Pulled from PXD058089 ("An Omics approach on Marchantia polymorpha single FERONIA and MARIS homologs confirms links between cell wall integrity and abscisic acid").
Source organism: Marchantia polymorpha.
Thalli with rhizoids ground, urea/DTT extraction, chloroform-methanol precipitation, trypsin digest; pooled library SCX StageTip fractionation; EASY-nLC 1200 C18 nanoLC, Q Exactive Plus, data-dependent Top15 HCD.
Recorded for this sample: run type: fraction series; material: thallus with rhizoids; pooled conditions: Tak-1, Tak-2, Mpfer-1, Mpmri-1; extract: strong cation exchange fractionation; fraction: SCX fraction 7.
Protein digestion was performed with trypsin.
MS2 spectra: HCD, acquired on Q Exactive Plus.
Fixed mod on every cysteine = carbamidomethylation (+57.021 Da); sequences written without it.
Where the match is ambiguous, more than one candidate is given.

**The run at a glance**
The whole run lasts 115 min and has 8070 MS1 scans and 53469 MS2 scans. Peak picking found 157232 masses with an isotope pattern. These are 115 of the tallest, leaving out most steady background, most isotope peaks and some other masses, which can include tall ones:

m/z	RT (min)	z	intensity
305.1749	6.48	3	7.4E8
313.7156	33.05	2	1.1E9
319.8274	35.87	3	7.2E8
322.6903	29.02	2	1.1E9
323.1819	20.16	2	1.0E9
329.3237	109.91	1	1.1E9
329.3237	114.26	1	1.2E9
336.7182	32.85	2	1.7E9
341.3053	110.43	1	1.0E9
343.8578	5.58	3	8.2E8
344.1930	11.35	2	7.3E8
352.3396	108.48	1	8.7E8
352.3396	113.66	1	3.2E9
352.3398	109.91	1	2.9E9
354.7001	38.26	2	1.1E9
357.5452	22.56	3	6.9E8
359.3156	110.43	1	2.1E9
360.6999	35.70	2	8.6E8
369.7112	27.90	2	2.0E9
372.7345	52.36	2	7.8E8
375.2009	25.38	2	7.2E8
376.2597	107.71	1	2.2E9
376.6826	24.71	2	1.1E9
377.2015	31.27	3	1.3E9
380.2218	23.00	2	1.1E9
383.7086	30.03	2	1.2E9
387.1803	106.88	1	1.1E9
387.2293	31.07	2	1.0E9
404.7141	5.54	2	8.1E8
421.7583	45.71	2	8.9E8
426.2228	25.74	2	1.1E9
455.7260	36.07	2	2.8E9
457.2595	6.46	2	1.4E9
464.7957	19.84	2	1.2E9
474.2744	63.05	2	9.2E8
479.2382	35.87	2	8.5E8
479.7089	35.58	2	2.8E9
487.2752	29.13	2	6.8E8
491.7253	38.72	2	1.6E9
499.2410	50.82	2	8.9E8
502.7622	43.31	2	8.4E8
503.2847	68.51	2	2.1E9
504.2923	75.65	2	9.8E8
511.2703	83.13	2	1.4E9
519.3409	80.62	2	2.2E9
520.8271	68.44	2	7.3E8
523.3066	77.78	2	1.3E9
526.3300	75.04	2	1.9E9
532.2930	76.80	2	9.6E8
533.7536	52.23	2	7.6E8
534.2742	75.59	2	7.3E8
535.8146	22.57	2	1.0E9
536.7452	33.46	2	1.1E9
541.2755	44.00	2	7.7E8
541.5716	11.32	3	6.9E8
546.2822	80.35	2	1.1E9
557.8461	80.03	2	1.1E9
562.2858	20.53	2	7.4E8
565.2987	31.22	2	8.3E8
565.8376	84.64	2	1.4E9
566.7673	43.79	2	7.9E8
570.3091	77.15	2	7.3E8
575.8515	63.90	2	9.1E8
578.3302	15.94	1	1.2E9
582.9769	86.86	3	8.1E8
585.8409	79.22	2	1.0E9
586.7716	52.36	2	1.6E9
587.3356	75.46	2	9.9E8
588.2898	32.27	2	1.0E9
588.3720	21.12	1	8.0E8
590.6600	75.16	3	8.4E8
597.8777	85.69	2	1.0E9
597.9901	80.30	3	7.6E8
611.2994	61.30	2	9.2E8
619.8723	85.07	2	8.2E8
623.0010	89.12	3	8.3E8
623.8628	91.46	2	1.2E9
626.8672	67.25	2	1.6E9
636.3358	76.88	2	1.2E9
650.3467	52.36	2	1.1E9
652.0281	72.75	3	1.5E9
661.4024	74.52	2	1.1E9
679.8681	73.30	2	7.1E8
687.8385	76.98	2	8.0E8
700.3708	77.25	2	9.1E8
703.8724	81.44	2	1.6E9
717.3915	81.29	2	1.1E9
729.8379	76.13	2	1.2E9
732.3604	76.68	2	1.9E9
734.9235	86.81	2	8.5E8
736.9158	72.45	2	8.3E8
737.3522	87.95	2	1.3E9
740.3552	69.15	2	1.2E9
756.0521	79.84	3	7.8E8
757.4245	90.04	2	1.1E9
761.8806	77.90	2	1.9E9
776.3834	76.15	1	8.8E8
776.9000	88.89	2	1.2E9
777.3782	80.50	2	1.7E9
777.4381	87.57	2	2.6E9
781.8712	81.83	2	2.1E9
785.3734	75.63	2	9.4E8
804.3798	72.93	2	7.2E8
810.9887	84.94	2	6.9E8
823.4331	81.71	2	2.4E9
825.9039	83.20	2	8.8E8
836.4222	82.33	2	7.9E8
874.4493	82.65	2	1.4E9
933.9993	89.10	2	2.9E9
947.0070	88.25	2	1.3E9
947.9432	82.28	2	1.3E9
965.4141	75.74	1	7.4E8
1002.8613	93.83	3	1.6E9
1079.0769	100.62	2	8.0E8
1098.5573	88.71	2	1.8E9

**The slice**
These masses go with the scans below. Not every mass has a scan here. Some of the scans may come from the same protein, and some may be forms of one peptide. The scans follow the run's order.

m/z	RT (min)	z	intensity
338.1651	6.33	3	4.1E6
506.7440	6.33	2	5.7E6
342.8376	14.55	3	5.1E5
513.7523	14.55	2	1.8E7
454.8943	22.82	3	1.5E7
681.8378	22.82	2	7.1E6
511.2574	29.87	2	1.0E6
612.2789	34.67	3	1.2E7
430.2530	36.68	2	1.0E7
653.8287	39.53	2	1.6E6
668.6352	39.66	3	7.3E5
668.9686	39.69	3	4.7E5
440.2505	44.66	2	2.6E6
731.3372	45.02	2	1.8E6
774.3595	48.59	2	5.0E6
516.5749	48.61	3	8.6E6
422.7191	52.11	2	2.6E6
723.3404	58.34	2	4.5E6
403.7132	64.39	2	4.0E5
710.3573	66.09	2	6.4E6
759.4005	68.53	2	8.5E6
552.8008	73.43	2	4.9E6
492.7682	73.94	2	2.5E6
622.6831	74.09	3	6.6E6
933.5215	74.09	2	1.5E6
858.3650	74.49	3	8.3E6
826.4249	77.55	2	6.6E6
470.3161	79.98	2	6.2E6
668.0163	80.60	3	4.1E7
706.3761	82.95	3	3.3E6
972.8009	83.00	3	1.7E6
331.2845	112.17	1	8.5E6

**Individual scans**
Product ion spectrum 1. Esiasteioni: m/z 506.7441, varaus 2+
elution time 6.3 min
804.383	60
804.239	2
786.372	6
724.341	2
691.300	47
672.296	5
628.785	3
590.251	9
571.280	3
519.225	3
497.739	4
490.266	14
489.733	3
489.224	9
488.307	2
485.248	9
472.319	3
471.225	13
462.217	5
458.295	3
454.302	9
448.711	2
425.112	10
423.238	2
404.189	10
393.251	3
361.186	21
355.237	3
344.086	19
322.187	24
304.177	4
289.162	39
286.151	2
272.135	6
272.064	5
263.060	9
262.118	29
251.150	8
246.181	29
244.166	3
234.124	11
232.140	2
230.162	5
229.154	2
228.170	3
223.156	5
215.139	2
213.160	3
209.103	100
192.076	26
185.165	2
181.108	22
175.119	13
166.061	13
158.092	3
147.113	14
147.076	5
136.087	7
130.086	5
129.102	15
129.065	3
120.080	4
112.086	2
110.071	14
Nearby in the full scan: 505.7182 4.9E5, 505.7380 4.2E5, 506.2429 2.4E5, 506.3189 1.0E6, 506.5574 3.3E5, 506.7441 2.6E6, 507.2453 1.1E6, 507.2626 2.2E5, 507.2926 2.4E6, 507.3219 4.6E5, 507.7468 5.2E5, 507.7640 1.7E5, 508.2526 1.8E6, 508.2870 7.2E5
Ranked matches:
- AHLTADDNR (confidence 0.99)
Identified fragments: y1 = 175.119 | y2 = 289.162 | y3 = 404.189 | y5 = 590.251 | y6 = 691.300 | y7 = 804.383 | y8++ = 471.225 | b2 = 209.103 | b3 = 322.187 | b4 = 423.238 | y1-NH3 = 158.092 | y2-NH3 = 272.135 | y7-H2O = 786.372 | y8-H2O++ = 462.217 | b3-H2O = 304.177 | a2 = 181.108 | precursor-H2O++ = 497.739 | int. LT = 215.139 | int. HL-CO = 223.156 | int. HL = 251.150 | imm H = 110.071 | imm R-NH3 = 112.086

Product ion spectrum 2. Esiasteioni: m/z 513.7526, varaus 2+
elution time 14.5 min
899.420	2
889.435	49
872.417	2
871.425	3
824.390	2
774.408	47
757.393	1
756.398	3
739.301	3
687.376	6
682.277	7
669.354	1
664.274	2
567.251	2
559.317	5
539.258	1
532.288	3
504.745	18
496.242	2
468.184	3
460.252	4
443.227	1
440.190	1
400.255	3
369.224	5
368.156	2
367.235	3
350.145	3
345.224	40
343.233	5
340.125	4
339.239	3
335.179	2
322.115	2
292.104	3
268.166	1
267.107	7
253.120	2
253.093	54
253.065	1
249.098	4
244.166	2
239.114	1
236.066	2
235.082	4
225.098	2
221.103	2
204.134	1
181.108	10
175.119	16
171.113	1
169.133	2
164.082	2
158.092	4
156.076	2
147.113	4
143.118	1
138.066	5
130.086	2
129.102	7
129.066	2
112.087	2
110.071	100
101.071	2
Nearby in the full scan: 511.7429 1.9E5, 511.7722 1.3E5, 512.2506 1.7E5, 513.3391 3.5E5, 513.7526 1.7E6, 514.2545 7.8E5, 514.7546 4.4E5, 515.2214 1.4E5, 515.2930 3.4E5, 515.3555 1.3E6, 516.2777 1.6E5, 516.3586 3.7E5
Ranked matches:
- HDSQVDGIR (confidence 0.99)
Identified fragments: y1 = 175.119 | y3 = 345.224 | y4 = 460.252 | y5 = 559.317 | y6 = 687.376 | y7 = 774.408 | y8 = 889.435 | b2 = 253.093 | b3 = 340.125 | b4 = 468.184 | b5 = 567.251 | b6 = 682.277 | b7 = 739.301 | y1-NH3 = 158.092 | y4-NH3 = 443.227 | y7-H2O = 756.398 | y8-H2O = 871.425 | y8-NH3 = 872.417 | b2-H2O = 235.082 | b3-H2O = 322.115 | a2 = 225.098 | a4 = 440.190 | a5 = 539.258 | precursor-H2O++ = 504.745 | int. GI-CO = 143.118 | int. GI = 171.113 | imm Q = 101.071 | imm H = 110.071 | imm R-NH3 = 112.087

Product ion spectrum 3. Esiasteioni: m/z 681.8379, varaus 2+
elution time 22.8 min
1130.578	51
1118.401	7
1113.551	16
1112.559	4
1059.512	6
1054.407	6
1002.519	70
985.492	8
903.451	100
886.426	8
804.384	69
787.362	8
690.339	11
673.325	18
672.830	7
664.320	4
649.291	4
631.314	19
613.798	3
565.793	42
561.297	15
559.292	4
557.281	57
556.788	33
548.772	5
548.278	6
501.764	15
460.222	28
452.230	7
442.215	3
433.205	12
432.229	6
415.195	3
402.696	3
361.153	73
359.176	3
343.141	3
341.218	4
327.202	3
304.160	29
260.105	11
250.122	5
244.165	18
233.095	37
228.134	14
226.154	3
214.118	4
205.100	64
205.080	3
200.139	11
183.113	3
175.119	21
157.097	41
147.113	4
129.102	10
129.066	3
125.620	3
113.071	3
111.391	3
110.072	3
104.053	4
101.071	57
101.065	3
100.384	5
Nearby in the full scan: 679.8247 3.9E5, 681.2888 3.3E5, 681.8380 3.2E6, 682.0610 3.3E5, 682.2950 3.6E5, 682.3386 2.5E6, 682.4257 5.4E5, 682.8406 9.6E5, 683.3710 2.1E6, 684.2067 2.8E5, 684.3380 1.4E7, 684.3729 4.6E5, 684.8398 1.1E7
Ranked matches:
- TMQVVNEKEER (confidence 0.99)
Identified fragments: y1 = 175.119 | y2 = 304.160 | y3 = 433.205 | y4 = 561.297 | y5 = 690.339 | y6 = 804.384 | y6++ = 402.696 | y7 = 903.451 | y7++ = 452.230 | y8 = 1002.519 | y8++ = 501.764 | y9 = 1130.578 | y9++ = 565.793 | y10++ = 631.314 | b2 = 233.095 | b3 = 361.153 | b4 = 460.222 | b5 = 559.292 | b9 = 1059.512 | y3-H2O = 415.195 | y6-NH3 = 787.362 | y7-NH3 = 886.426 | y8-NH3 = 985.492 | y9-H2O = 1112.559 | y9-NH3 = 1113.551 | y9-H2O++ = 556.788 | y9-NH3++ = 557.281 | b3-H2O = 343.141 | b4-H2O = 442.215 | a2 = 205.100 | a4 = 432.229 | precursor-H2O++ = 672.830 | int. QV-CO = 200.139 | int. VN = 214.118 | int. QV = 228.134 | int. MQ = 260.105 | int. QVV = 327.202 | int. MQV = 359.176 | imm Q = 101.071 | imm M = 104.053

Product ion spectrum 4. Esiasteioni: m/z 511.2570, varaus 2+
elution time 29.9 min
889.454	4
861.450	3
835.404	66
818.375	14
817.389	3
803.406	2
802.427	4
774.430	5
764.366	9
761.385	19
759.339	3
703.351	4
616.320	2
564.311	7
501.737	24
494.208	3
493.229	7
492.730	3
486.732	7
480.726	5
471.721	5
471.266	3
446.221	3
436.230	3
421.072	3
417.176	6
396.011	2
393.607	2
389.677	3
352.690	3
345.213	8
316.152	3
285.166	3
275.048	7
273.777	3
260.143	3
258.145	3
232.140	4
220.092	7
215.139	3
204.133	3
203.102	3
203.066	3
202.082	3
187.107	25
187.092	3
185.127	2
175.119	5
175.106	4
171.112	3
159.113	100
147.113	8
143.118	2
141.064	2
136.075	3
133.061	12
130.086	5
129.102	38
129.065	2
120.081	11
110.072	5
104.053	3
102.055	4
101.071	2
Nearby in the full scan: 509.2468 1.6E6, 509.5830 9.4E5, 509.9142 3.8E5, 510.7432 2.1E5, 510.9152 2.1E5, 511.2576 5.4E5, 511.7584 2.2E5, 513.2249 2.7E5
Ranked matches: none found

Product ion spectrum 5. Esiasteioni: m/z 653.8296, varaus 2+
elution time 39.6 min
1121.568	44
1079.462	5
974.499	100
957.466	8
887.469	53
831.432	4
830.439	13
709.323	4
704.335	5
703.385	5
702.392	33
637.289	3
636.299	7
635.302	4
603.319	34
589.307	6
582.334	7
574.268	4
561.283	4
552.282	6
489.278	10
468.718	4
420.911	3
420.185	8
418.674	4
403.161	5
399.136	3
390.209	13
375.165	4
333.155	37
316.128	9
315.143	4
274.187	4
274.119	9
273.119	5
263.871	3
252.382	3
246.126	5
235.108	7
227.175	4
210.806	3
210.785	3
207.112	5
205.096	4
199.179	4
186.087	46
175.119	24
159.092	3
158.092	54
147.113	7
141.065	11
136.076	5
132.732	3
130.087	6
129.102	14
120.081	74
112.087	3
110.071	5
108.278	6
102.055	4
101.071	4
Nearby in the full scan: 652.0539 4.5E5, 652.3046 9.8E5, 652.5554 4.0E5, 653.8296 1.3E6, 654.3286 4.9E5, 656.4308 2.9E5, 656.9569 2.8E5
Ranked matches:
- NAFSGQVNSQVR (confidence 0.99)
Identified fragments: y1 = 175.119 | y2 = 274.187 | y4 = 489.278 | y5 = 603.319 | y6 = 702.392 | y7 = 830.439 | y8 = 887.469 | y9 = 974.499 | y10 = 1121.568 | y10++ = 561.283 | b2 = 186.087 | b3 = 333.155 | b4 = 420.185 | b7 = 704.335 | y9-NH3 = 957.466 | y10-H2O++ = 552.282 | b3-H2O = 315.143 | b3-NH3 = 316.128 | b4-NH3 = 403.161 | a2 = 158.092 | int. FS-CO = 207.112 | int. FS = 235.108 | int. SGQ = 273.119 | imm Q = 101.071 | imm R-NH3 = 112.087 | imm F = 120.081

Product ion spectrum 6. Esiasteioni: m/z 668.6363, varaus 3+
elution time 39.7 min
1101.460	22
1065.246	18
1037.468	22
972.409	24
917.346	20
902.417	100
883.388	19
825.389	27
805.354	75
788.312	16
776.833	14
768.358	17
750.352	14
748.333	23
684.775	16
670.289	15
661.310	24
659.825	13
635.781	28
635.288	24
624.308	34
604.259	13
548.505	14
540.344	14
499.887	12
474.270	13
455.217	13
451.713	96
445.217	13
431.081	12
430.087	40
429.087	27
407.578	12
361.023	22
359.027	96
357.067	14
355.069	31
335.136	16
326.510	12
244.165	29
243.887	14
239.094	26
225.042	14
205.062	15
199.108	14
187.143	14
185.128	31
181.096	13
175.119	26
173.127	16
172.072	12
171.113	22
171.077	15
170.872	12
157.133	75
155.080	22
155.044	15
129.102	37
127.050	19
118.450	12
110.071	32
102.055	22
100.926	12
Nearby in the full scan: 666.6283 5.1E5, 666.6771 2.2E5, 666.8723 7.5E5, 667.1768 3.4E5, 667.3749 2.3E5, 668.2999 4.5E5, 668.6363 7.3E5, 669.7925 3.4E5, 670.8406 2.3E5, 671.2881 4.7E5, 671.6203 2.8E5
Ranked matches:
- ALEMHSVGM(+15.99)EPGSSSENPK picked at isotope +1 (confidence 0.99)
Identified fragments: y2 = 244.165 | y6 = 661.310 | y7 = 748.333 | y8 = 805.354 | y9 = 902.417 | y9++ = 451.713 | b2 = 185.128 | b4 = 445.217 | b7 = 768.358 | b8 = 825.389 | b9 = 972.409 | b10 = 1101.460 | y1-H2O = 129.102 | b7-H2O = 750.352 | b10-CH4SO = 1037.468 | a2 = 157.133 | imm E = 102.055 | imm H = 110.071

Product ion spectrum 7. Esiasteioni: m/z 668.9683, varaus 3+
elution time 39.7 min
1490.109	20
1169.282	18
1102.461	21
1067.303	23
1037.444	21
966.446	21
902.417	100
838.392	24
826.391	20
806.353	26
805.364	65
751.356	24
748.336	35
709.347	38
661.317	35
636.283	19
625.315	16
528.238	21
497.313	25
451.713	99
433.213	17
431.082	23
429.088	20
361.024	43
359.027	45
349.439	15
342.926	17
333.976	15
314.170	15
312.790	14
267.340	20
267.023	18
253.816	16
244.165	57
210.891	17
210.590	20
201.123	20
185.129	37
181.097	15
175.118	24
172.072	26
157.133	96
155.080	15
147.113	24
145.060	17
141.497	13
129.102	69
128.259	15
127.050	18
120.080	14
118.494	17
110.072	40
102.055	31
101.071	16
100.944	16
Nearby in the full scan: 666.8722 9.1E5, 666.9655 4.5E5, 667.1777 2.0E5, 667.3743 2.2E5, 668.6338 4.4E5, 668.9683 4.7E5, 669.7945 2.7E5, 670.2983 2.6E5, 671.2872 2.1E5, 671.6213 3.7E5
Ranked matches:
- ALEMHSVGM(+15.99)EPGSSSENPK picked at isotope +2 (confidence 0.80)
- ALEM(+15.99)HSVGMEPGSSSENPK picked at isotope +2 (confidence 0.15)
Identified fragments under the best match: y1 = 147.113 | y2 = 244.165 | y6 = 661.317 | y7 = 748.336 | y8 = 805.364 | y9 = 902.417 | y9++ = 451.713 | b2 = 185.129 | b3 = 314.170 | y1-H2O = 129.102 | a2 = 157.133 | imm E = 102.055 | imm H = 110.072

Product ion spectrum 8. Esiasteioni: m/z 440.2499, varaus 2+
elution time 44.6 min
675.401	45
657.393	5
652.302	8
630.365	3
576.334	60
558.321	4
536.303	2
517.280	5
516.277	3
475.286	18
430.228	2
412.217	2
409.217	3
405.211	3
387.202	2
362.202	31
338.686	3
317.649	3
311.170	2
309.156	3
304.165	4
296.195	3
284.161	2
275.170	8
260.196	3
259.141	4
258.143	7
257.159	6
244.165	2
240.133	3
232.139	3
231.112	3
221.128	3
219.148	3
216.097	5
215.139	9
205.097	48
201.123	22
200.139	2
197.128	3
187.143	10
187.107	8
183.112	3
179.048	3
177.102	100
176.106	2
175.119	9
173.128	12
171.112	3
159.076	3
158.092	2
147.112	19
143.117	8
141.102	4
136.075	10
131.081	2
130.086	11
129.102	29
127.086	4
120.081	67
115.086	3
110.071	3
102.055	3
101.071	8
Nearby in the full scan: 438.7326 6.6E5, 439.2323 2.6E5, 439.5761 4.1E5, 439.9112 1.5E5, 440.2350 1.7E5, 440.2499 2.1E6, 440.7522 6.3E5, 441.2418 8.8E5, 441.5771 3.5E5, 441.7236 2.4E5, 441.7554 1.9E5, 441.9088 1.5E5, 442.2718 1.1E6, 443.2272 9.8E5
Ranked matches:
- GFVTLSQK (confidence 0.99)
Identified fragments: y1 = 147.112 | y2 = 275.170 | y3 = 362.202 | y4 = 475.286 | y5 = 576.334 | y6 = 675.401 | b2 = 205.097 | b3 = 304.165 | b4 = 405.211 | y1-H2O = 129.102 | y1-NH3 = 130.086 | y2-H2O = 257.159 | y2-NH3 = 258.143 | y5-H2O = 558.321 | y6-H2O = 657.393 | b4-H2O = 387.202 | a2 = 177.102 | int. VT-CO = 173.128 | int. VT-H2O = 183.112 | int. TL-CO = 187.143 | int. TL-H2O = 197.128 | int. VT = 201.123 | int. TL = 215.139 | int. SQ = 216.097 | int. TLSQ = 430.228 | imm Q = 101.071 | imm F = 120.081

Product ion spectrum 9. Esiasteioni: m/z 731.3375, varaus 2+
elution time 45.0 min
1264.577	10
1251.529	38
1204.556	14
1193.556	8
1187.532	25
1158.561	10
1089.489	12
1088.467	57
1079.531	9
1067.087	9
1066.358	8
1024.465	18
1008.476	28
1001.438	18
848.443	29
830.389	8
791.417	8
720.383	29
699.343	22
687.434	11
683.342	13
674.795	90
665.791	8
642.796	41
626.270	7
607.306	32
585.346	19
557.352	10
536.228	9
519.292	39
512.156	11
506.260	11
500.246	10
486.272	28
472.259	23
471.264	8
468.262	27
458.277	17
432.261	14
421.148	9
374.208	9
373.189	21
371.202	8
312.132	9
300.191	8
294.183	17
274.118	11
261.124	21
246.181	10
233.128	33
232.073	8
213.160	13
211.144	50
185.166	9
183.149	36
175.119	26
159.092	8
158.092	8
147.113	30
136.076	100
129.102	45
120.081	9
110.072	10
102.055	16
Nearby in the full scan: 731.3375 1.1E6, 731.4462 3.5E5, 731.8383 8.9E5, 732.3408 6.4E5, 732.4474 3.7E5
Ranked matches:
- LPYSGNM(+15.99)NSSTFK (confidence 0.99)
Identified fragments: y1 = 147.113 | y2 = 294.183 | y6 = 683.342 | y9 = 1001.438 | y10 = 1088.467 | y11 = 1251.529 | y11++ = 626.270 | y12++ = 674.795 | b2 = 211.144 | b3 = 374.208 | y1-H2O = 129.102 | y10-CH4SO = 1024.465 | y10-NH3++ = 536.228 | y11-CH4SO = 1187.532 | y12-CH4SO++ = 642.796 | y12-H2O++ = 665.791 | b5-H2O = 500.246 | a2 = 183.149 | precursor-CH4SO++ = 699.343 | imm F = 120.081 | imm Y = 136.076

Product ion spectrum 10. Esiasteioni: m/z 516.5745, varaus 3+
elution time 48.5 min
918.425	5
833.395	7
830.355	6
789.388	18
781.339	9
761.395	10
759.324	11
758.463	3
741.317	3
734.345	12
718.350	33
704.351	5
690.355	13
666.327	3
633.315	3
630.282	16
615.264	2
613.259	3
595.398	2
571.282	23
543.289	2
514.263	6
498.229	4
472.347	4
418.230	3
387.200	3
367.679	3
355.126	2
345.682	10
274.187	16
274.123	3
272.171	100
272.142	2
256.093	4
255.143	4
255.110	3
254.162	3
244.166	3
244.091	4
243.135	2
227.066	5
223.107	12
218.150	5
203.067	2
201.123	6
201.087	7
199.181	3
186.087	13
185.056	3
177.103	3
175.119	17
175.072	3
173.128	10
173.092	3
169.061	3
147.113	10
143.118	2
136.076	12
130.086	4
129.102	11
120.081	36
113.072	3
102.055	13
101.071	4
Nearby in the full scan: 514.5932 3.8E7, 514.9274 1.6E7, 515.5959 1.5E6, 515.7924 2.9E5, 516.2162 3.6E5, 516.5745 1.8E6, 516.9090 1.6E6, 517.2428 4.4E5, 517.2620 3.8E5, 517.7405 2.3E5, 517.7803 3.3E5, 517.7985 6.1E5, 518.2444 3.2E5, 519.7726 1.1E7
Ranked matches:
- DRLEGFAEDQDPR (confidence 0.99)
Identified fragments: y1 = 175.119 | y2 = 272.171 | y3 = 387.200 | y5 = 630.282 | y6 = 759.324 | y7 = 830.355 | b4 = 514.263 | b5 = 571.282 | b6 = 718.350 | b7 = 789.388 | b8 = 918.425 | y2-H2O = 254.162 | y2-NH3 = 255.143 | y4-NH3 = 498.229 | y5-NH3 = 613.259 | y6-H2O = 741.317 | b2-NH3 = 255.110 | a5 = 543.289 | a6 = 690.355 | a7 = 761.395 | int. AE-CO = 173.092 | int. AE = 201.087 | int. LE = 243.135 | int. DQ = 244.091 | imm Q = 101.071 | imm E = 102.055 | imm F = 120.081

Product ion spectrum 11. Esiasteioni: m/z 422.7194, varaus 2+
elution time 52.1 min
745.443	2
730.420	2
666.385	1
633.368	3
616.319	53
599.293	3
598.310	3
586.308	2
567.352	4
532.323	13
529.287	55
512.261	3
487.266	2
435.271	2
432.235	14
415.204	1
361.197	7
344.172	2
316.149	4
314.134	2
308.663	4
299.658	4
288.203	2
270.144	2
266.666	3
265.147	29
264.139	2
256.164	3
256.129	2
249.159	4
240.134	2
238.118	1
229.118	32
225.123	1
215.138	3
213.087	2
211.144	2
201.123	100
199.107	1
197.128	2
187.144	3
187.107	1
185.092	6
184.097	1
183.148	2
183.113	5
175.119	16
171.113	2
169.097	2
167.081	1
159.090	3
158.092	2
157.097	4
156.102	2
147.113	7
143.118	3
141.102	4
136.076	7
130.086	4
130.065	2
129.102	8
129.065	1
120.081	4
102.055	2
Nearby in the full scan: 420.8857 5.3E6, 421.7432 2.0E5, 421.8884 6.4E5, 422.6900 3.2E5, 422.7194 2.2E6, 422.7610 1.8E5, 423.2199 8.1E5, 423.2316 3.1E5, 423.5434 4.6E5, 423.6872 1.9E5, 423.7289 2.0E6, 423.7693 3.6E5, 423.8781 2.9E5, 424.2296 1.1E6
Ranked matches:
- DLSPAWR (confidence 0.99)
Identified fragments: y1 = 175.119 | y2 = 361.197 | y3 = 432.235 | y4 = 529.287 | y4++ = 265.147 | y5 = 616.319 | y5++ = 308.663 | b2 = 229.118 | b3 = 316.149 | y1-NH3 = 158.092 | y2-NH3 = 344.172 | y3-NH3 = 415.204 | y4-NH3 = 512.261 | y5-H2O = 598.310 | y5-NH3 = 599.293 | y5-H2O++ = 299.658 | a2 = 201.123 | int. PA-CO = 141.102 | int. SP-CO = 157.097 | int. SP-H2O = 167.081 | int. PA = 169.097 | int. SP = 185.092 | int. SPA-H2O = 238.118 | int. SPA = 256.129 | imm W = 159.090

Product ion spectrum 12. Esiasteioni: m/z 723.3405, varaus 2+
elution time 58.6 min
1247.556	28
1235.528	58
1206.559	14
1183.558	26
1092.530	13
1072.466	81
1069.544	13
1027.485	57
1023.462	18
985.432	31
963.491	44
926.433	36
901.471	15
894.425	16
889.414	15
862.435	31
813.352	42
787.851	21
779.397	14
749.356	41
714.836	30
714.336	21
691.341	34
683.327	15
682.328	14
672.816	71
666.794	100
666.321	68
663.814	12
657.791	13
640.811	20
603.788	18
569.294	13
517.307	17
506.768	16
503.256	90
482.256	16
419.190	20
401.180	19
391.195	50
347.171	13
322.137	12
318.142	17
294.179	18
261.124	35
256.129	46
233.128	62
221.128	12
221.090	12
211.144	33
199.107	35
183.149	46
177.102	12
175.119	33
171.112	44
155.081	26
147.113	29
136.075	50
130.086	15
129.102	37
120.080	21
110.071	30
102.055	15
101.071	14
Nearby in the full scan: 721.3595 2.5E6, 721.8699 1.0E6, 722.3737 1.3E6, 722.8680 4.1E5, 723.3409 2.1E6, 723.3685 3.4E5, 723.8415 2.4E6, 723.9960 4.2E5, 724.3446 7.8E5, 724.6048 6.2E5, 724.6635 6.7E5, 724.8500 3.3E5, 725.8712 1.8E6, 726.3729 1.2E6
Compared with scan 9, this peptide measures about 15.99 Da lighter. The peaks in common include scan 9's b2, y1, y2 and y6. Shifted by that mass, divided by the ion's charge: scan 9's y9 to 985.432, y10 to 1072.466, y11 to 1235.528, y12++ to 666.794.
Ranked matches:
- LPYSGNMNSSTFK (confidence 0.99)
Identified fragments: y1 = 147.113 | y2 = 294.179 | y4 = 482.256 | y5 = 569.294 | y6 = 683.327 | y9 = 985.432 | y10 = 1072.466 | y11 = 1235.528 | y12++ = 666.794 | b2 = 211.144 | y1-H2O = 129.102 | y1-NH3 = 130.086 | y12-H2O++ = 657.791 | a2 = 183.149 | precursor-H2O++ = 714.336 | precursor-NH3++ = 714.836 | imm F = 120.080 | imm Y = 136.075
Further peaks fit a co-eluting peptide: TPGYTLM(+15.99)YPSSGR (2+), giving y1 = 175.119 | b2 = 199.107 | b3 = 256.129 | b4 = 419.190 | y5 = 503.256 | y6 = 666.321 | y7 = 813.352 | y8 = 926.433 | y9 = 1027.485

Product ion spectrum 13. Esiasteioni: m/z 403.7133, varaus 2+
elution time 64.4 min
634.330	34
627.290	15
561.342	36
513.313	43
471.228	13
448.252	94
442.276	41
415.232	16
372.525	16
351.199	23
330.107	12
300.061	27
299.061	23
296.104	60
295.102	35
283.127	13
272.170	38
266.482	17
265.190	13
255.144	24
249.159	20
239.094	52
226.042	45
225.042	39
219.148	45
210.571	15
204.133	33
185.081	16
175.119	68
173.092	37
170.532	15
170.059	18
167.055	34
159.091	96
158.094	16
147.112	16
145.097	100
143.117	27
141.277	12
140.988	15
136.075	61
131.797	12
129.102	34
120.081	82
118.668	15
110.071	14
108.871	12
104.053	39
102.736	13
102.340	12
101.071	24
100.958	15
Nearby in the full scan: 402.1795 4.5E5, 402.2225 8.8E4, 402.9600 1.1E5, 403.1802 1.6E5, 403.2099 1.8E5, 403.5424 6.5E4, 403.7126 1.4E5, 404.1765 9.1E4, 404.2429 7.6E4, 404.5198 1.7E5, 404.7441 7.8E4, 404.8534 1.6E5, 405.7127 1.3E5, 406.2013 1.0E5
Ranked matches:
- TAWPFGK (confidence 0.95)
Identified fragments: y1 = 147.112 | y2 = 204.133 | y3 = 351.199 | y4 = 448.252 | y5 = 634.330 | b2 = 173.092 | y1-H2O = 129.102 | a2 = 145.097 | imm F = 120.081 | imm W = 159.091

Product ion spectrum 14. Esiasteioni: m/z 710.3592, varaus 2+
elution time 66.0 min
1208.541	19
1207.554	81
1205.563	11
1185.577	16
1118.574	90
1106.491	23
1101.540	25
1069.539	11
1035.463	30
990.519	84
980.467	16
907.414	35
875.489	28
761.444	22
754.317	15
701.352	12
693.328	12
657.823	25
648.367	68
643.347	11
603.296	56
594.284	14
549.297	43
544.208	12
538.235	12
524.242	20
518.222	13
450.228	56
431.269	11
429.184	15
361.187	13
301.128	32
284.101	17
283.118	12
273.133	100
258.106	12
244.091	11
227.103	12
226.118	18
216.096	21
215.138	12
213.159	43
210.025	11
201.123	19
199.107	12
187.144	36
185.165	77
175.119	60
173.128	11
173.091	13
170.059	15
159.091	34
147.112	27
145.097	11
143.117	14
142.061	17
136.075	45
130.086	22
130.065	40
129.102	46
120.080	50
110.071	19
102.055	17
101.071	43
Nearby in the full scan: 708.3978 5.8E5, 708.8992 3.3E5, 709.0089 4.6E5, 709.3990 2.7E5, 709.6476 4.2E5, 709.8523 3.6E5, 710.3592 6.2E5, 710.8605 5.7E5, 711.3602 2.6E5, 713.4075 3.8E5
Ranked matches:
- NWQDNIVVSSTR picked at isotope +1 (confidence 0.99)
Identified fragments: y1 = 175.119 | y4 = 450.228 | y5 = 549.297 | y6 = 648.367 | y7 = 761.444 | y8 = 875.489 | y9 = 990.519 | y10 = 1118.574 | b2 = 301.128 | b3 = 429.184 | b4 = 544.208 | y10-NH3 = 1101.540 | b2-H2O = 283.118 | b2-NH3 = 284.101 | b6-NH3 = 754.317 | a2 = 273.133 | imm Q = 101.071 | imm W = 159.091

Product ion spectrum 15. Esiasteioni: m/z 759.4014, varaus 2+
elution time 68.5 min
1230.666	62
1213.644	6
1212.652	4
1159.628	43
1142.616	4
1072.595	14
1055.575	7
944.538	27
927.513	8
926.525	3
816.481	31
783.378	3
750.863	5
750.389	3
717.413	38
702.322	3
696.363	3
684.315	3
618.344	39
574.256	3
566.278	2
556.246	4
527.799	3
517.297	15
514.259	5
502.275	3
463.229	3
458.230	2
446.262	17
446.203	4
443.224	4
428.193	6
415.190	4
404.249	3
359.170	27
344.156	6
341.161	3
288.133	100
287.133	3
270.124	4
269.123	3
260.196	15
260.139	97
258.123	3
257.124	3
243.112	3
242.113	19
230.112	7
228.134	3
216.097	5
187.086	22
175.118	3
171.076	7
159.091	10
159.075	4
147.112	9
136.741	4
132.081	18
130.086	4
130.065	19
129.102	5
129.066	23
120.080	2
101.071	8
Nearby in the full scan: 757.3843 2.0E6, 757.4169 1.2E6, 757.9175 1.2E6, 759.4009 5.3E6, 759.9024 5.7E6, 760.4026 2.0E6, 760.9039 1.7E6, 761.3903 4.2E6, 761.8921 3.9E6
Ranked matches:
- TWASQQVVTAGELK (confidence 0.99)
Identified fragments: y1 = 147.112 | y2 = 260.196 | y4 = 446.262 | y5 = 517.297 | y6 = 618.344 | y7 = 717.413 | y8 = 816.481 | y9 = 944.538 | y10 = 1072.595 | y11 = 1159.628 | y12 = 1230.666 | b2 = 288.133 | b3 = 359.170 | b4 = 446.203 | b5 = 574.256 | b6 = 702.322 | y1-H2O = 129.102 | y1-NH3 = 130.086 | y9-H2O = 926.525 | y9-NH3 = 927.513 | y10-NH3 = 1055.575 | y10-H2O++ = 527.799 | y12-H2O = 1212.652 | y12-NH3 = 1213.644 | b2-H2O = 270.124 | b3-H2O = 341.161 | b4-H2O = 428.193 | b5-H2O = 556.246 | b6-H2O = 684.315 | b7-H2O = 783.378 | a2 = 260.139 | precursor-H2O++ = 750.389 | int. AG = 129.066 | int. AS = 159.075 | int. SQ = 216.097 | int. QV = 228.134 | int. TAG = 230.112 | int. QQ = 257.124 | int. WA = 258.123 | int. ASQ-H2O = 269.123 | int. ASQ = 287.133 | int. SQQ = 344.156 | int. ASQQ = 415.190 | int. SQQV = 443.224 | imm Q = 101.071 | imm W = 159.091

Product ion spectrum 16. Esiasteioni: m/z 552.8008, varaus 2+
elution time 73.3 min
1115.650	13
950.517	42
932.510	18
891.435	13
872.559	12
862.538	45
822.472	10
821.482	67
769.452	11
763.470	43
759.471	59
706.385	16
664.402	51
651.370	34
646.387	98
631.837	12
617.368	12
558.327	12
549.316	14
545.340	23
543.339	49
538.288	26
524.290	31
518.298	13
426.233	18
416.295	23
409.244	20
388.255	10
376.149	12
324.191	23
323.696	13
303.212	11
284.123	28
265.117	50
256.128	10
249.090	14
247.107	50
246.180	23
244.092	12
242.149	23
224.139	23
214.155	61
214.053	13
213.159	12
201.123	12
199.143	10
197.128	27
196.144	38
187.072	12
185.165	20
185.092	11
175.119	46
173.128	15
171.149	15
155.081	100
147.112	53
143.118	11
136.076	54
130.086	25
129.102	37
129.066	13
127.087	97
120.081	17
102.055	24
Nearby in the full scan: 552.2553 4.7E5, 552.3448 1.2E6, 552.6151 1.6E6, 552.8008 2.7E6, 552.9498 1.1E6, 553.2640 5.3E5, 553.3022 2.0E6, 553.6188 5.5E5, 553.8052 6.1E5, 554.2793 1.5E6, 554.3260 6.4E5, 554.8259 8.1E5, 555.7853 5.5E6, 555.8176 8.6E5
Ranked matches:
- GPEGLIEYVK (confidence 0.99)
Identified fragments: y1 = 147.112 | y2 = 246.180 | y3 = 409.244 | y4 = 538.288 | y5 = 651.370 | y7 = 821.482 | y8 = 950.517 | y9++ = 524.290 | b2 = 155.081 | b3 = 284.123 | y1-H2O = 129.102 | y1-NH3 = 130.086 | y8-H2O = 932.510 | a2 = 127.087 | a3 = 256.128 | imm E = 102.055 | imm Y = 136.076
Further peaks fit a co-eluting peptide: EYTM(+15.99)ENILTELKR (3+), giving y1 = 175.119 | y2 = 303.212 | y3 = 416.295 | y4 = 545.340 | y5 = 646.387 | y6 = 759.471 | y7 = 872.559

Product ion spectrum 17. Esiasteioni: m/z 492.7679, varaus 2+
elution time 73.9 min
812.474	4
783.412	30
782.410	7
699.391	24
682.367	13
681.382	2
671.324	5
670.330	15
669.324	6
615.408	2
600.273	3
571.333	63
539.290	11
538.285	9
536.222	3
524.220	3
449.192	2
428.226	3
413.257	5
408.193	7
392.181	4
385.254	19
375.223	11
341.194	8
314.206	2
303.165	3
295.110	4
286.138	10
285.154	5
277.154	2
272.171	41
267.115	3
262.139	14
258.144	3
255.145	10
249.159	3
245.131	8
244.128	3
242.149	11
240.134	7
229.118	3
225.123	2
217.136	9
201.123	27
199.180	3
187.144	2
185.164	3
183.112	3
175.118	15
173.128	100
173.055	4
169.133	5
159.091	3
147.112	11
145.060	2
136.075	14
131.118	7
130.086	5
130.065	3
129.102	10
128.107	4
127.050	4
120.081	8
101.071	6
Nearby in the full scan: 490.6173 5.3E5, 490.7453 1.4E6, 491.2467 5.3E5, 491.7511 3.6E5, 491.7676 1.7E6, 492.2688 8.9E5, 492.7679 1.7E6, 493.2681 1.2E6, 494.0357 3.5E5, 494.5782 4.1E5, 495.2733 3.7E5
Ranked matches:
- GDLQWLPR (confidence 0.99)
Identified fragments: y1 = 175.118 | y2 = 272.171 | y3 = 385.254 | y4 = 571.333 | y5 = 699.391 | y6 = 812.474 | b2 = 173.055 | b3 = 286.138 | b5 = 600.273 | y2-NH3 = 255.145 | y5-NH3 = 682.367 | a2 = 145.060 | a3 = 258.144 | int. LQW = 428.226 | imm Q = 101.071 | imm W = 159.091

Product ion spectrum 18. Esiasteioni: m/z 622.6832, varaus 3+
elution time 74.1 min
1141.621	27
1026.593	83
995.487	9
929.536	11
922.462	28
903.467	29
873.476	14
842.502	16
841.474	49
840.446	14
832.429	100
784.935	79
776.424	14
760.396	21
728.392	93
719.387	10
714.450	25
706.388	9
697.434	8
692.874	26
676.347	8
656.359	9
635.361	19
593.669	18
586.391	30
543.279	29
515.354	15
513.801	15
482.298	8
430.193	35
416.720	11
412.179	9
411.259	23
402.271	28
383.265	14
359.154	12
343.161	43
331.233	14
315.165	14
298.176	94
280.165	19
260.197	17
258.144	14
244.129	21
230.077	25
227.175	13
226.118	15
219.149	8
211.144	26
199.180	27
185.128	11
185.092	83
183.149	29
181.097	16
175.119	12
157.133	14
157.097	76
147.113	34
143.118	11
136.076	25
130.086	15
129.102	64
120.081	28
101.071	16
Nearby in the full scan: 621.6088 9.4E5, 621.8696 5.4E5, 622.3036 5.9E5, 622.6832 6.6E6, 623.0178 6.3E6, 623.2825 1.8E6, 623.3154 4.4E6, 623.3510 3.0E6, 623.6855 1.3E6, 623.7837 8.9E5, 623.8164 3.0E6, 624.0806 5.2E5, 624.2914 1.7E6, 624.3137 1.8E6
Ranked matches:
- SPLLADKDPSQQAIAALK (confidence 0.99)
Identified fragments: y1 = 147.113 | y2 = 260.197 | y3 = 331.233 | y4 = 402.271 | y5 = 515.354 | y6 = 586.391 | y7 = 714.450 | y8 = 842.502 | y9 = 929.536 | y10 = 1026.593 | y10++ = 513.801 | y11 = 1141.621 | y12++ = 635.361 | y13++ = 692.874 | y14++ = 728.392 | y15++ = 784.935 | y16++ = 841.474 | y17+++ = 593.669 | b2 = 185.092 | b3 = 298.176 | b4 = 411.259 | b5 = 482.298 | b8 = 840.446 | b13++ = 676.347 | y1-H2O = 129.102 | y1-NH3 = 130.086 | y14-H2O++ = 719.387 | y15-NH3++ = 776.424 | b3-H2O = 280.165 | a2 = 157.097 | a4 = 383.265 | int. LA-CO = 157.133 | int. PL-CO = 183.149 | int. LA = 185.128 | int. LL-CO = 199.180 | int. PL = 211.144 | int. LL = 227.175 | int. DK = 244.129 | int. ADK = 315.165 | int. DKD = 359.154 | int. ADKD = 430.193 | imm Q = 101.071

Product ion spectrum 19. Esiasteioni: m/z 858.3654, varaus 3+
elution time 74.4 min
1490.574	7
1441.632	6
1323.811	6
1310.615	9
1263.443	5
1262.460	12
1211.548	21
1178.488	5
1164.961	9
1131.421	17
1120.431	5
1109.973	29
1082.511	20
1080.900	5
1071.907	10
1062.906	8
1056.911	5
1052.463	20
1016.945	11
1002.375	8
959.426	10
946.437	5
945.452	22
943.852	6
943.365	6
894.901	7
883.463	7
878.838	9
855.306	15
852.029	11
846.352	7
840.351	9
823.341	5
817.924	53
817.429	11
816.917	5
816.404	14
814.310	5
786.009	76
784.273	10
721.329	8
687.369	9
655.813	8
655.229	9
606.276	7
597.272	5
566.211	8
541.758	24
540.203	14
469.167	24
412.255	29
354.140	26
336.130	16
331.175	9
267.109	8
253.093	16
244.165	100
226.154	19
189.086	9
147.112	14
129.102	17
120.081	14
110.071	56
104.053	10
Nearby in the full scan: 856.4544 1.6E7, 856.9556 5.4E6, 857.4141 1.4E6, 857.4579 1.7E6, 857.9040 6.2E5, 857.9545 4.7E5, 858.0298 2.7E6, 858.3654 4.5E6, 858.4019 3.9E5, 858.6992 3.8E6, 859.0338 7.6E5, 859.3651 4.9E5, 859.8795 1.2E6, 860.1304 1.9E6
Ranked matches:
- SEHDADEAFEMVEHEESSTPAPK picked at isotope +1 (confidence 0.99)
Identified fragments: y1 = 147.112 | y2 = 244.165 | y4 = 412.255 | y7 = 687.369 | y8 = 816.404 | y9 = 945.452 | y10 = 1082.511 | y10++ = 541.758 | y11 = 1211.548 | y11++ = 606.276 | y12 = 1310.615 | y12++ = 655.813 | y13++ = 721.329 | y16++ = 894.901 | y17++ = 959.426 | y18++ = 1016.945 | y19++ = 1052.463 | y20++ = 1109.973 | y21++ = 1178.488 | y21+++ = 786.009 | b3 = 354.140 | b4 = 469.167 | b5 = 540.203 | b6 = 655.229 | b7 = 784.273 | b8 = 855.306 | b9 = 1002.375 | b10 = 1131.421 | b10++ = 566.211 | b11 = 1262.460 | b13 = 1490.574 | b14++ = 814.310 | b15++ = 878.838 | b16++ = 943.365 | b21++ = 1164.961 | y1-H2O = 129.102 | y2-H2O = 226.154 | y11-H2O++ = 597.272 | b3-H2O = 336.130 | b19-H2O++ = 1071.907 | b20-H2O++ = 1120.431 | a2 = 189.086 | precursor-H2O+++ = 852.029 | int. HD = 253.093 | int. EH = 267.109 | imm M = 104.053 | imm H = 110.071 | imm F = 120.081

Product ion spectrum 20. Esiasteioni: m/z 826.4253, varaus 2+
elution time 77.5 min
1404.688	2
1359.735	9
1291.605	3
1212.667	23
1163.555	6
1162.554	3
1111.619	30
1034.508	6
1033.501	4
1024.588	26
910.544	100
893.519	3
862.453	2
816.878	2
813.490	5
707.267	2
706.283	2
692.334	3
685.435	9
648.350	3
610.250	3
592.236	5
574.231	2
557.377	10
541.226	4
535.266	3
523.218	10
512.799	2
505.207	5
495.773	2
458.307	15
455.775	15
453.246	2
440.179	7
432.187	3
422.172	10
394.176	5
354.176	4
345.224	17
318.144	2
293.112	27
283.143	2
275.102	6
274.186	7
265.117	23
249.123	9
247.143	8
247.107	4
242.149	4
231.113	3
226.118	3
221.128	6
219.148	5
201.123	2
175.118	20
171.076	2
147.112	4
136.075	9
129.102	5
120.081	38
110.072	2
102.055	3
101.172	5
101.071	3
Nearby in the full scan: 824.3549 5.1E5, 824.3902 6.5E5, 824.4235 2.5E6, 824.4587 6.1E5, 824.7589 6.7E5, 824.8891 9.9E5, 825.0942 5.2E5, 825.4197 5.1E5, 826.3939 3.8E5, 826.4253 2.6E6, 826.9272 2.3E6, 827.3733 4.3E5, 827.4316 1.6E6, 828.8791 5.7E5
Ranked matches:
- EYFTSNPQQVLAVR (confidence 0.99)
Identified fragments: y1 = 175.118 | y2 = 274.186 | y3 = 345.224 | y4 = 458.307 | y5 = 557.377 | y6 = 685.435 | y7 = 813.490 | y8 = 910.544 | y8++ = 455.775 | y9 = 1024.588 | y9++ = 512.799 | y10 = 1111.619 | y11 = 1212.667 | y12 = 1359.735 | b2 = 293.112 | b3 = 440.179 | b4 = 541.226 | y8-NH3 = 893.519 | b2-H2O = 275.102 | b3-H2O = 422.172 | b4-H2O = 523.218 | b5-H2O = 610.250 | a1 = 102.055 | a2 = 265.117 | int. FT-CO = 221.128 | int. PQ = 226.118 | int. FT-H2O = 231.113 | int. FT = 249.123 | int. PQQ = 354.176 | int. PQQV = 453.246 | imm Q = 101.071 | imm F = 120.081 | imm Y = 136.075

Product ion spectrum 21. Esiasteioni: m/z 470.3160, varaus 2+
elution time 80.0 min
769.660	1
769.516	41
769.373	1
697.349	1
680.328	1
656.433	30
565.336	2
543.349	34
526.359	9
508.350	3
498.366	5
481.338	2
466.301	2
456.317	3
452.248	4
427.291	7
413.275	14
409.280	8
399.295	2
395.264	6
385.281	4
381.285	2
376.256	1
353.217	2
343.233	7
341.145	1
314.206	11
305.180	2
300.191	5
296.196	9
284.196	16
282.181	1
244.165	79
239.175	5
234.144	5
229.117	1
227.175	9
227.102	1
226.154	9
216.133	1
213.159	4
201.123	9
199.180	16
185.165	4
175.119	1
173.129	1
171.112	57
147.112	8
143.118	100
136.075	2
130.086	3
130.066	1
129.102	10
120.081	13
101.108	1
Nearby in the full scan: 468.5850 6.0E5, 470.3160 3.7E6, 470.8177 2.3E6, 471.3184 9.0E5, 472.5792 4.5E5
Ranked matches:
- AVLLSLVPK (confidence 0.99)
Identified fragments: y1 = 147.112 | y2 = 244.165 | y3 = 343.233 | y4 = 456.317 | y5 = 543.349 | y6 = 656.433 | y7 = 769.516 | b2 = 171.112 | b3 = 284.196 | y1-H2O = 129.102 | y1-NH3 = 130.086 | y2-H2O = 226.154 | y7-H2O++ = 376.256 | b5-H2O = 466.301 | a2 = 143.118 | int. LS-CO = 173.129 | int. VL-CO = 185.165 | int. LL-CO = 199.180 | int. LS = 201.123 | int. VL = 213.159 | int. LL = 227.175 | int. SLV-H2O = 282.181 | int. LLS-H2O = 296.196 | int. SLV = 300.191 | int. LLS = 314.206 | int. VLLS = 413.275 | int. LLSL = 427.291 | imm K = 101.108

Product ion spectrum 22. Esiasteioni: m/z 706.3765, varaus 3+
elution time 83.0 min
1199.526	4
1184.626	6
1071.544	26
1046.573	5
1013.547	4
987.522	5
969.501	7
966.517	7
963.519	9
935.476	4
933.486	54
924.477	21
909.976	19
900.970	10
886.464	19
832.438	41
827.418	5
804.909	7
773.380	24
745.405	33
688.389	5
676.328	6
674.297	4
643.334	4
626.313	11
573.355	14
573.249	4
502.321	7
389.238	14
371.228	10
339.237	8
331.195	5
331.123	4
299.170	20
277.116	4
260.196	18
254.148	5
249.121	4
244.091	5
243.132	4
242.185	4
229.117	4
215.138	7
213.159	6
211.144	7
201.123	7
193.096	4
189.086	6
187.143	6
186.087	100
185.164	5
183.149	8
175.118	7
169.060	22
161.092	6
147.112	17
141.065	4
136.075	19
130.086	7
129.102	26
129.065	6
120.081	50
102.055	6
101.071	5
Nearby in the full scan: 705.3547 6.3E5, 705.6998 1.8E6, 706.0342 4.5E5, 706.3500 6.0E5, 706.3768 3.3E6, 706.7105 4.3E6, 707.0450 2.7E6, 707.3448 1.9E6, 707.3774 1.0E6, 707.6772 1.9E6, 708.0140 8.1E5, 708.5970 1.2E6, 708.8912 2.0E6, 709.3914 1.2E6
Ranked matches:
- GQLPLKDGDFLTSGDAIELK (confidence 0.99)
Identified fragments: y1 = 147.112 | y2 = 260.196 | y3 = 389.238 | y4 = 502.321 | y5 = 573.355 | y6 = 688.389 | y7 = 745.405 | y8 = 832.438 | y9 = 933.486 | y10 = 1046.573 | y15++ = 804.909 | y17++ = 909.976 | y18++ = 966.517 | b2 = 186.087 | b3 = 299.170 | b9 = 924.477 | b10 = 1071.544 | b11 = 1184.626 | b12++ = 643.334 | y1-H2O = 129.102 | y1-NH3 = 130.086 | y2-H2O = 242.185 | y3-H2O = 371.228 | y17-H2O++ = 900.970 | b2-NH3 = 169.060 | int. TS-CO = 161.092 | int. LP-CO = 183.149 | int. LT-CO = 187.143 | int. TS = 189.086 | int. LP = 211.144 | int. LT = 215.138 | int. IE = 243.132 | int. GDA = 244.091 | int. SGDA = 331.123 | int. PLK = 339.237 | int. PLKDGD = 626.313 | imm Q = 101.071 | imm E = 102.055 | imm F = 120.081

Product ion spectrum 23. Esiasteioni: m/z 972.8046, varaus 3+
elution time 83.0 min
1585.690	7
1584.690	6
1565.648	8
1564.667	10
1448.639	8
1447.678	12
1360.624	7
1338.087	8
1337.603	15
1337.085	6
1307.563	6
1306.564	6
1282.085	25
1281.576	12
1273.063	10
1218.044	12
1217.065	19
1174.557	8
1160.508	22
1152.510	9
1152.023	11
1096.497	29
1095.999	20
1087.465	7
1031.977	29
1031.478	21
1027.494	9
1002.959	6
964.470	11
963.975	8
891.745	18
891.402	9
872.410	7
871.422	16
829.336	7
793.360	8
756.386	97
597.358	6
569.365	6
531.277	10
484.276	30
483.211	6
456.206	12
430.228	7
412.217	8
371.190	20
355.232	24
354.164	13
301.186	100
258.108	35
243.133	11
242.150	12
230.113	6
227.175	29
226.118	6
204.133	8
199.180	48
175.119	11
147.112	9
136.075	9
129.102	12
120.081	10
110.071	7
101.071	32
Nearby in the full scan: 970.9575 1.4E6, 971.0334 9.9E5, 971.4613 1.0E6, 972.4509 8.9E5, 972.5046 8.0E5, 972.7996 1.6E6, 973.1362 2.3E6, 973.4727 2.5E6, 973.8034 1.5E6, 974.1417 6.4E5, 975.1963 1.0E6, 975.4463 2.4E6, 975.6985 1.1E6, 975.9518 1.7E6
Ranked matches:
- LLQELEEGGSYLHSGEFGVDPQTEPGK (confidence 0.99)
Identified fragments: y1 = 147.112 | y2 = 204.133 | y3 = 301.186 | y4 = 430.228 | y5 = 531.277 | y7 = 756.386 | y8 = 871.422 | y10 = 1027.494 | y11 = 1174.557 | y13 = 1360.624 | y14 = 1447.678 | y19++ = 1002.959 | y20++ = 1031.478 | y21++ = 1095.999 | y22++ = 1160.508 | y23++ = 1217.065 | y24++ = 1281.576 | b2 = 227.175 | b3 = 355.232 | b4 = 484.276 | b5 = 597.358 | y1-H2O = 129.102 | y4-H2O = 412.217 | y24-NH3++ = 1273.063 | y25-NH3++ = 1337.085 | a2 = 199.180 | a5 = 569.365 | int. PQ = 226.118 | int. QT = 230.113 | int. LQ = 242.150 | int. EL = 243.133 | int. QE = 258.108 | int. LQE = 371.190 | int. PQTE = 456.206 | imm Q = 101.071 | imm H = 110.071 | imm F = 120.081 | imm Y = 136.075 | y20++ M+1 = 1031.977 | y21++ M+1 = 1096.497 | y24++ M+1 = 1282.085

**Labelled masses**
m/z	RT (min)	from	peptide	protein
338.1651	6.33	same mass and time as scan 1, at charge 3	AHLTADDNR	Uncharacterized protein (A0A176W5J6)
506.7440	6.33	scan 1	AHLTADDNR	Uncharacterized protein (A0A176W5J6)
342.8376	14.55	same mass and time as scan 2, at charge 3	HDSQVDGIR	VWFA domain-containing protein (A0A2R6W8B6)
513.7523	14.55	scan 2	HDSQVDGIR	VWFA domain-containing protein (A0A2R6W8B6)
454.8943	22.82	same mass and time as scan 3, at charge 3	TMQVVNEKEER	Uncharacterized protein (A0A176W5J6)
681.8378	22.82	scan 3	TMQVVNEKEER	Uncharacterized protein (A0A176W5J6)
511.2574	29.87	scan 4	unassigned	-
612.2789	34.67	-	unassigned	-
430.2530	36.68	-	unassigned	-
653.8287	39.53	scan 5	NAFSGQVNSQVR	Translocation and assembly module TamB C-terminal domain-containing protein (A0AAF6B0Y5)
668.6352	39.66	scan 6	ALEMHSVGM(+15.99)EPGSSSENPK picked at isotope +1	E3 ubiquitin-protein ligase (A0A176WBV9)
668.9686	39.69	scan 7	ALEMHSVGM(+15.99)EPGSSSENPK picked at isotope +2 (site uncertain)	E3 ubiquitin-protein ligase (A0A176WBV9)
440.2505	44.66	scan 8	GFVTLSQK	VWFA domain-containing protein (A0A2R6W8B6)
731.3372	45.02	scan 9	LPYSGNM(+15.99)NSSTFK	E3 ubiquitin-protein ligase (A0A176WBV9)
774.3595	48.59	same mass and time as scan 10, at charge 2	DRLEGFAEDQDPR	Uncharacterized protein (A0A176WEP4)
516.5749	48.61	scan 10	DRLEGFAEDQDPR	Uncharacterized protein (A0A176WEP4)
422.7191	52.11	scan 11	DLSPAWR	Uncharacterized protein (A0A176WEP4)
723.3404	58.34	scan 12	LPYSGNMNSSTFK	E3 ubiquitin-protein ligase (A0A176WBV9)
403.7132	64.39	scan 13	TAWPFGK	Uncharacterized protein (A0A176WEP4)
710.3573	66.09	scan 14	NWQDNIVVSSTR picked at isotope +1	Translocation and assembly module TamB C-terminal domain-containing protein (A0AAF6B0Y5)
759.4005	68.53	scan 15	TWASQQVVTAGELK	VWFA domain-containing protein (A0A2R6W8B6)
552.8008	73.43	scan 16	GPEGLIEYVK	E3 ubiquitin-protein ligase (A0A176WBV9)
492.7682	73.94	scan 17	GDLQWLPR	VWFA domain-containing protein (A0A2R6W8B6)
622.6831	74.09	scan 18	SPLLADKDPSQQAIAALK	Uncharacterized protein (A0A176WEP4)
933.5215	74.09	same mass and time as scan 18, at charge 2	SPLLADKDPSQQAIAALK	Uncharacterized protein (A0A176WEP4)
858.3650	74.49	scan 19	SEHDADEAFEMVEHEESSTPAPK picked at isotope +1	VWFA domain-containing protein (A0A2R6W8B6)
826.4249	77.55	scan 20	EYFTSNPQQVLAVR	Uncharacterized protein (A0A176WEP4)
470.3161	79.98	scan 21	AVLLSLVPK	VWFA domain-containing protein (A0A2R6W8B6)
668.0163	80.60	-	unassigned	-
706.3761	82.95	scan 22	GQLPLKDGDFLTSGDAIELK	Translocation and assembly module TamB C-terminal domain-containing protein (A0AAF6B0Y5)
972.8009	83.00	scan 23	LLQELEEGGSYLHSGEFGVDPQTEPGK	VWFA domain-containing protein (A0A2R6W8B6)
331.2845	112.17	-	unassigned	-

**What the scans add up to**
- Scans 1 and 3: 2 peptides of Uncharacterized protein (AXG93_2507s1200, A0A176W5J6). These scans cover residues 62-70 and 194-204 of its 278 residues.
- Scans 2, 8, 15, 17, 19, 21 and 23: 7 peptides of VWFA domain-containing protein (MARPO_0130s0041, A0A2R6W8B6). These scans cover residues 18-25, 142-150, 226-233, 269-277, 486-508, 619-645 and 910-923 of its 930 residues.
- Scans 5, 14 and 22: 3 peptides of Translocation and assembly module TamB C-terminal domain-containing protein (Mp_3g15020, A0AAF6B0Y5). These scans cover residues 2006-2025, 2035-2046 and 2239-2250 of its 2401 residues.
- Scans 6, 7, 9, 12 and 16: 3 peptides of E3 ubiquitin-protein ligase (AXG93_3483s1160, A0A176WBV9). These scans cover residues 50-59, 807-825 and 1156-1168 of its 2282 residues.
- Scans 10, 11, 13, 18 and 20: 5 peptides of Uncharacterized protein (AXG93_2294s1120, A0A176WEP4). These scans cover residues 182-195, 295-312, 411-423, 456-462 and 889-895 of its 1007 residues.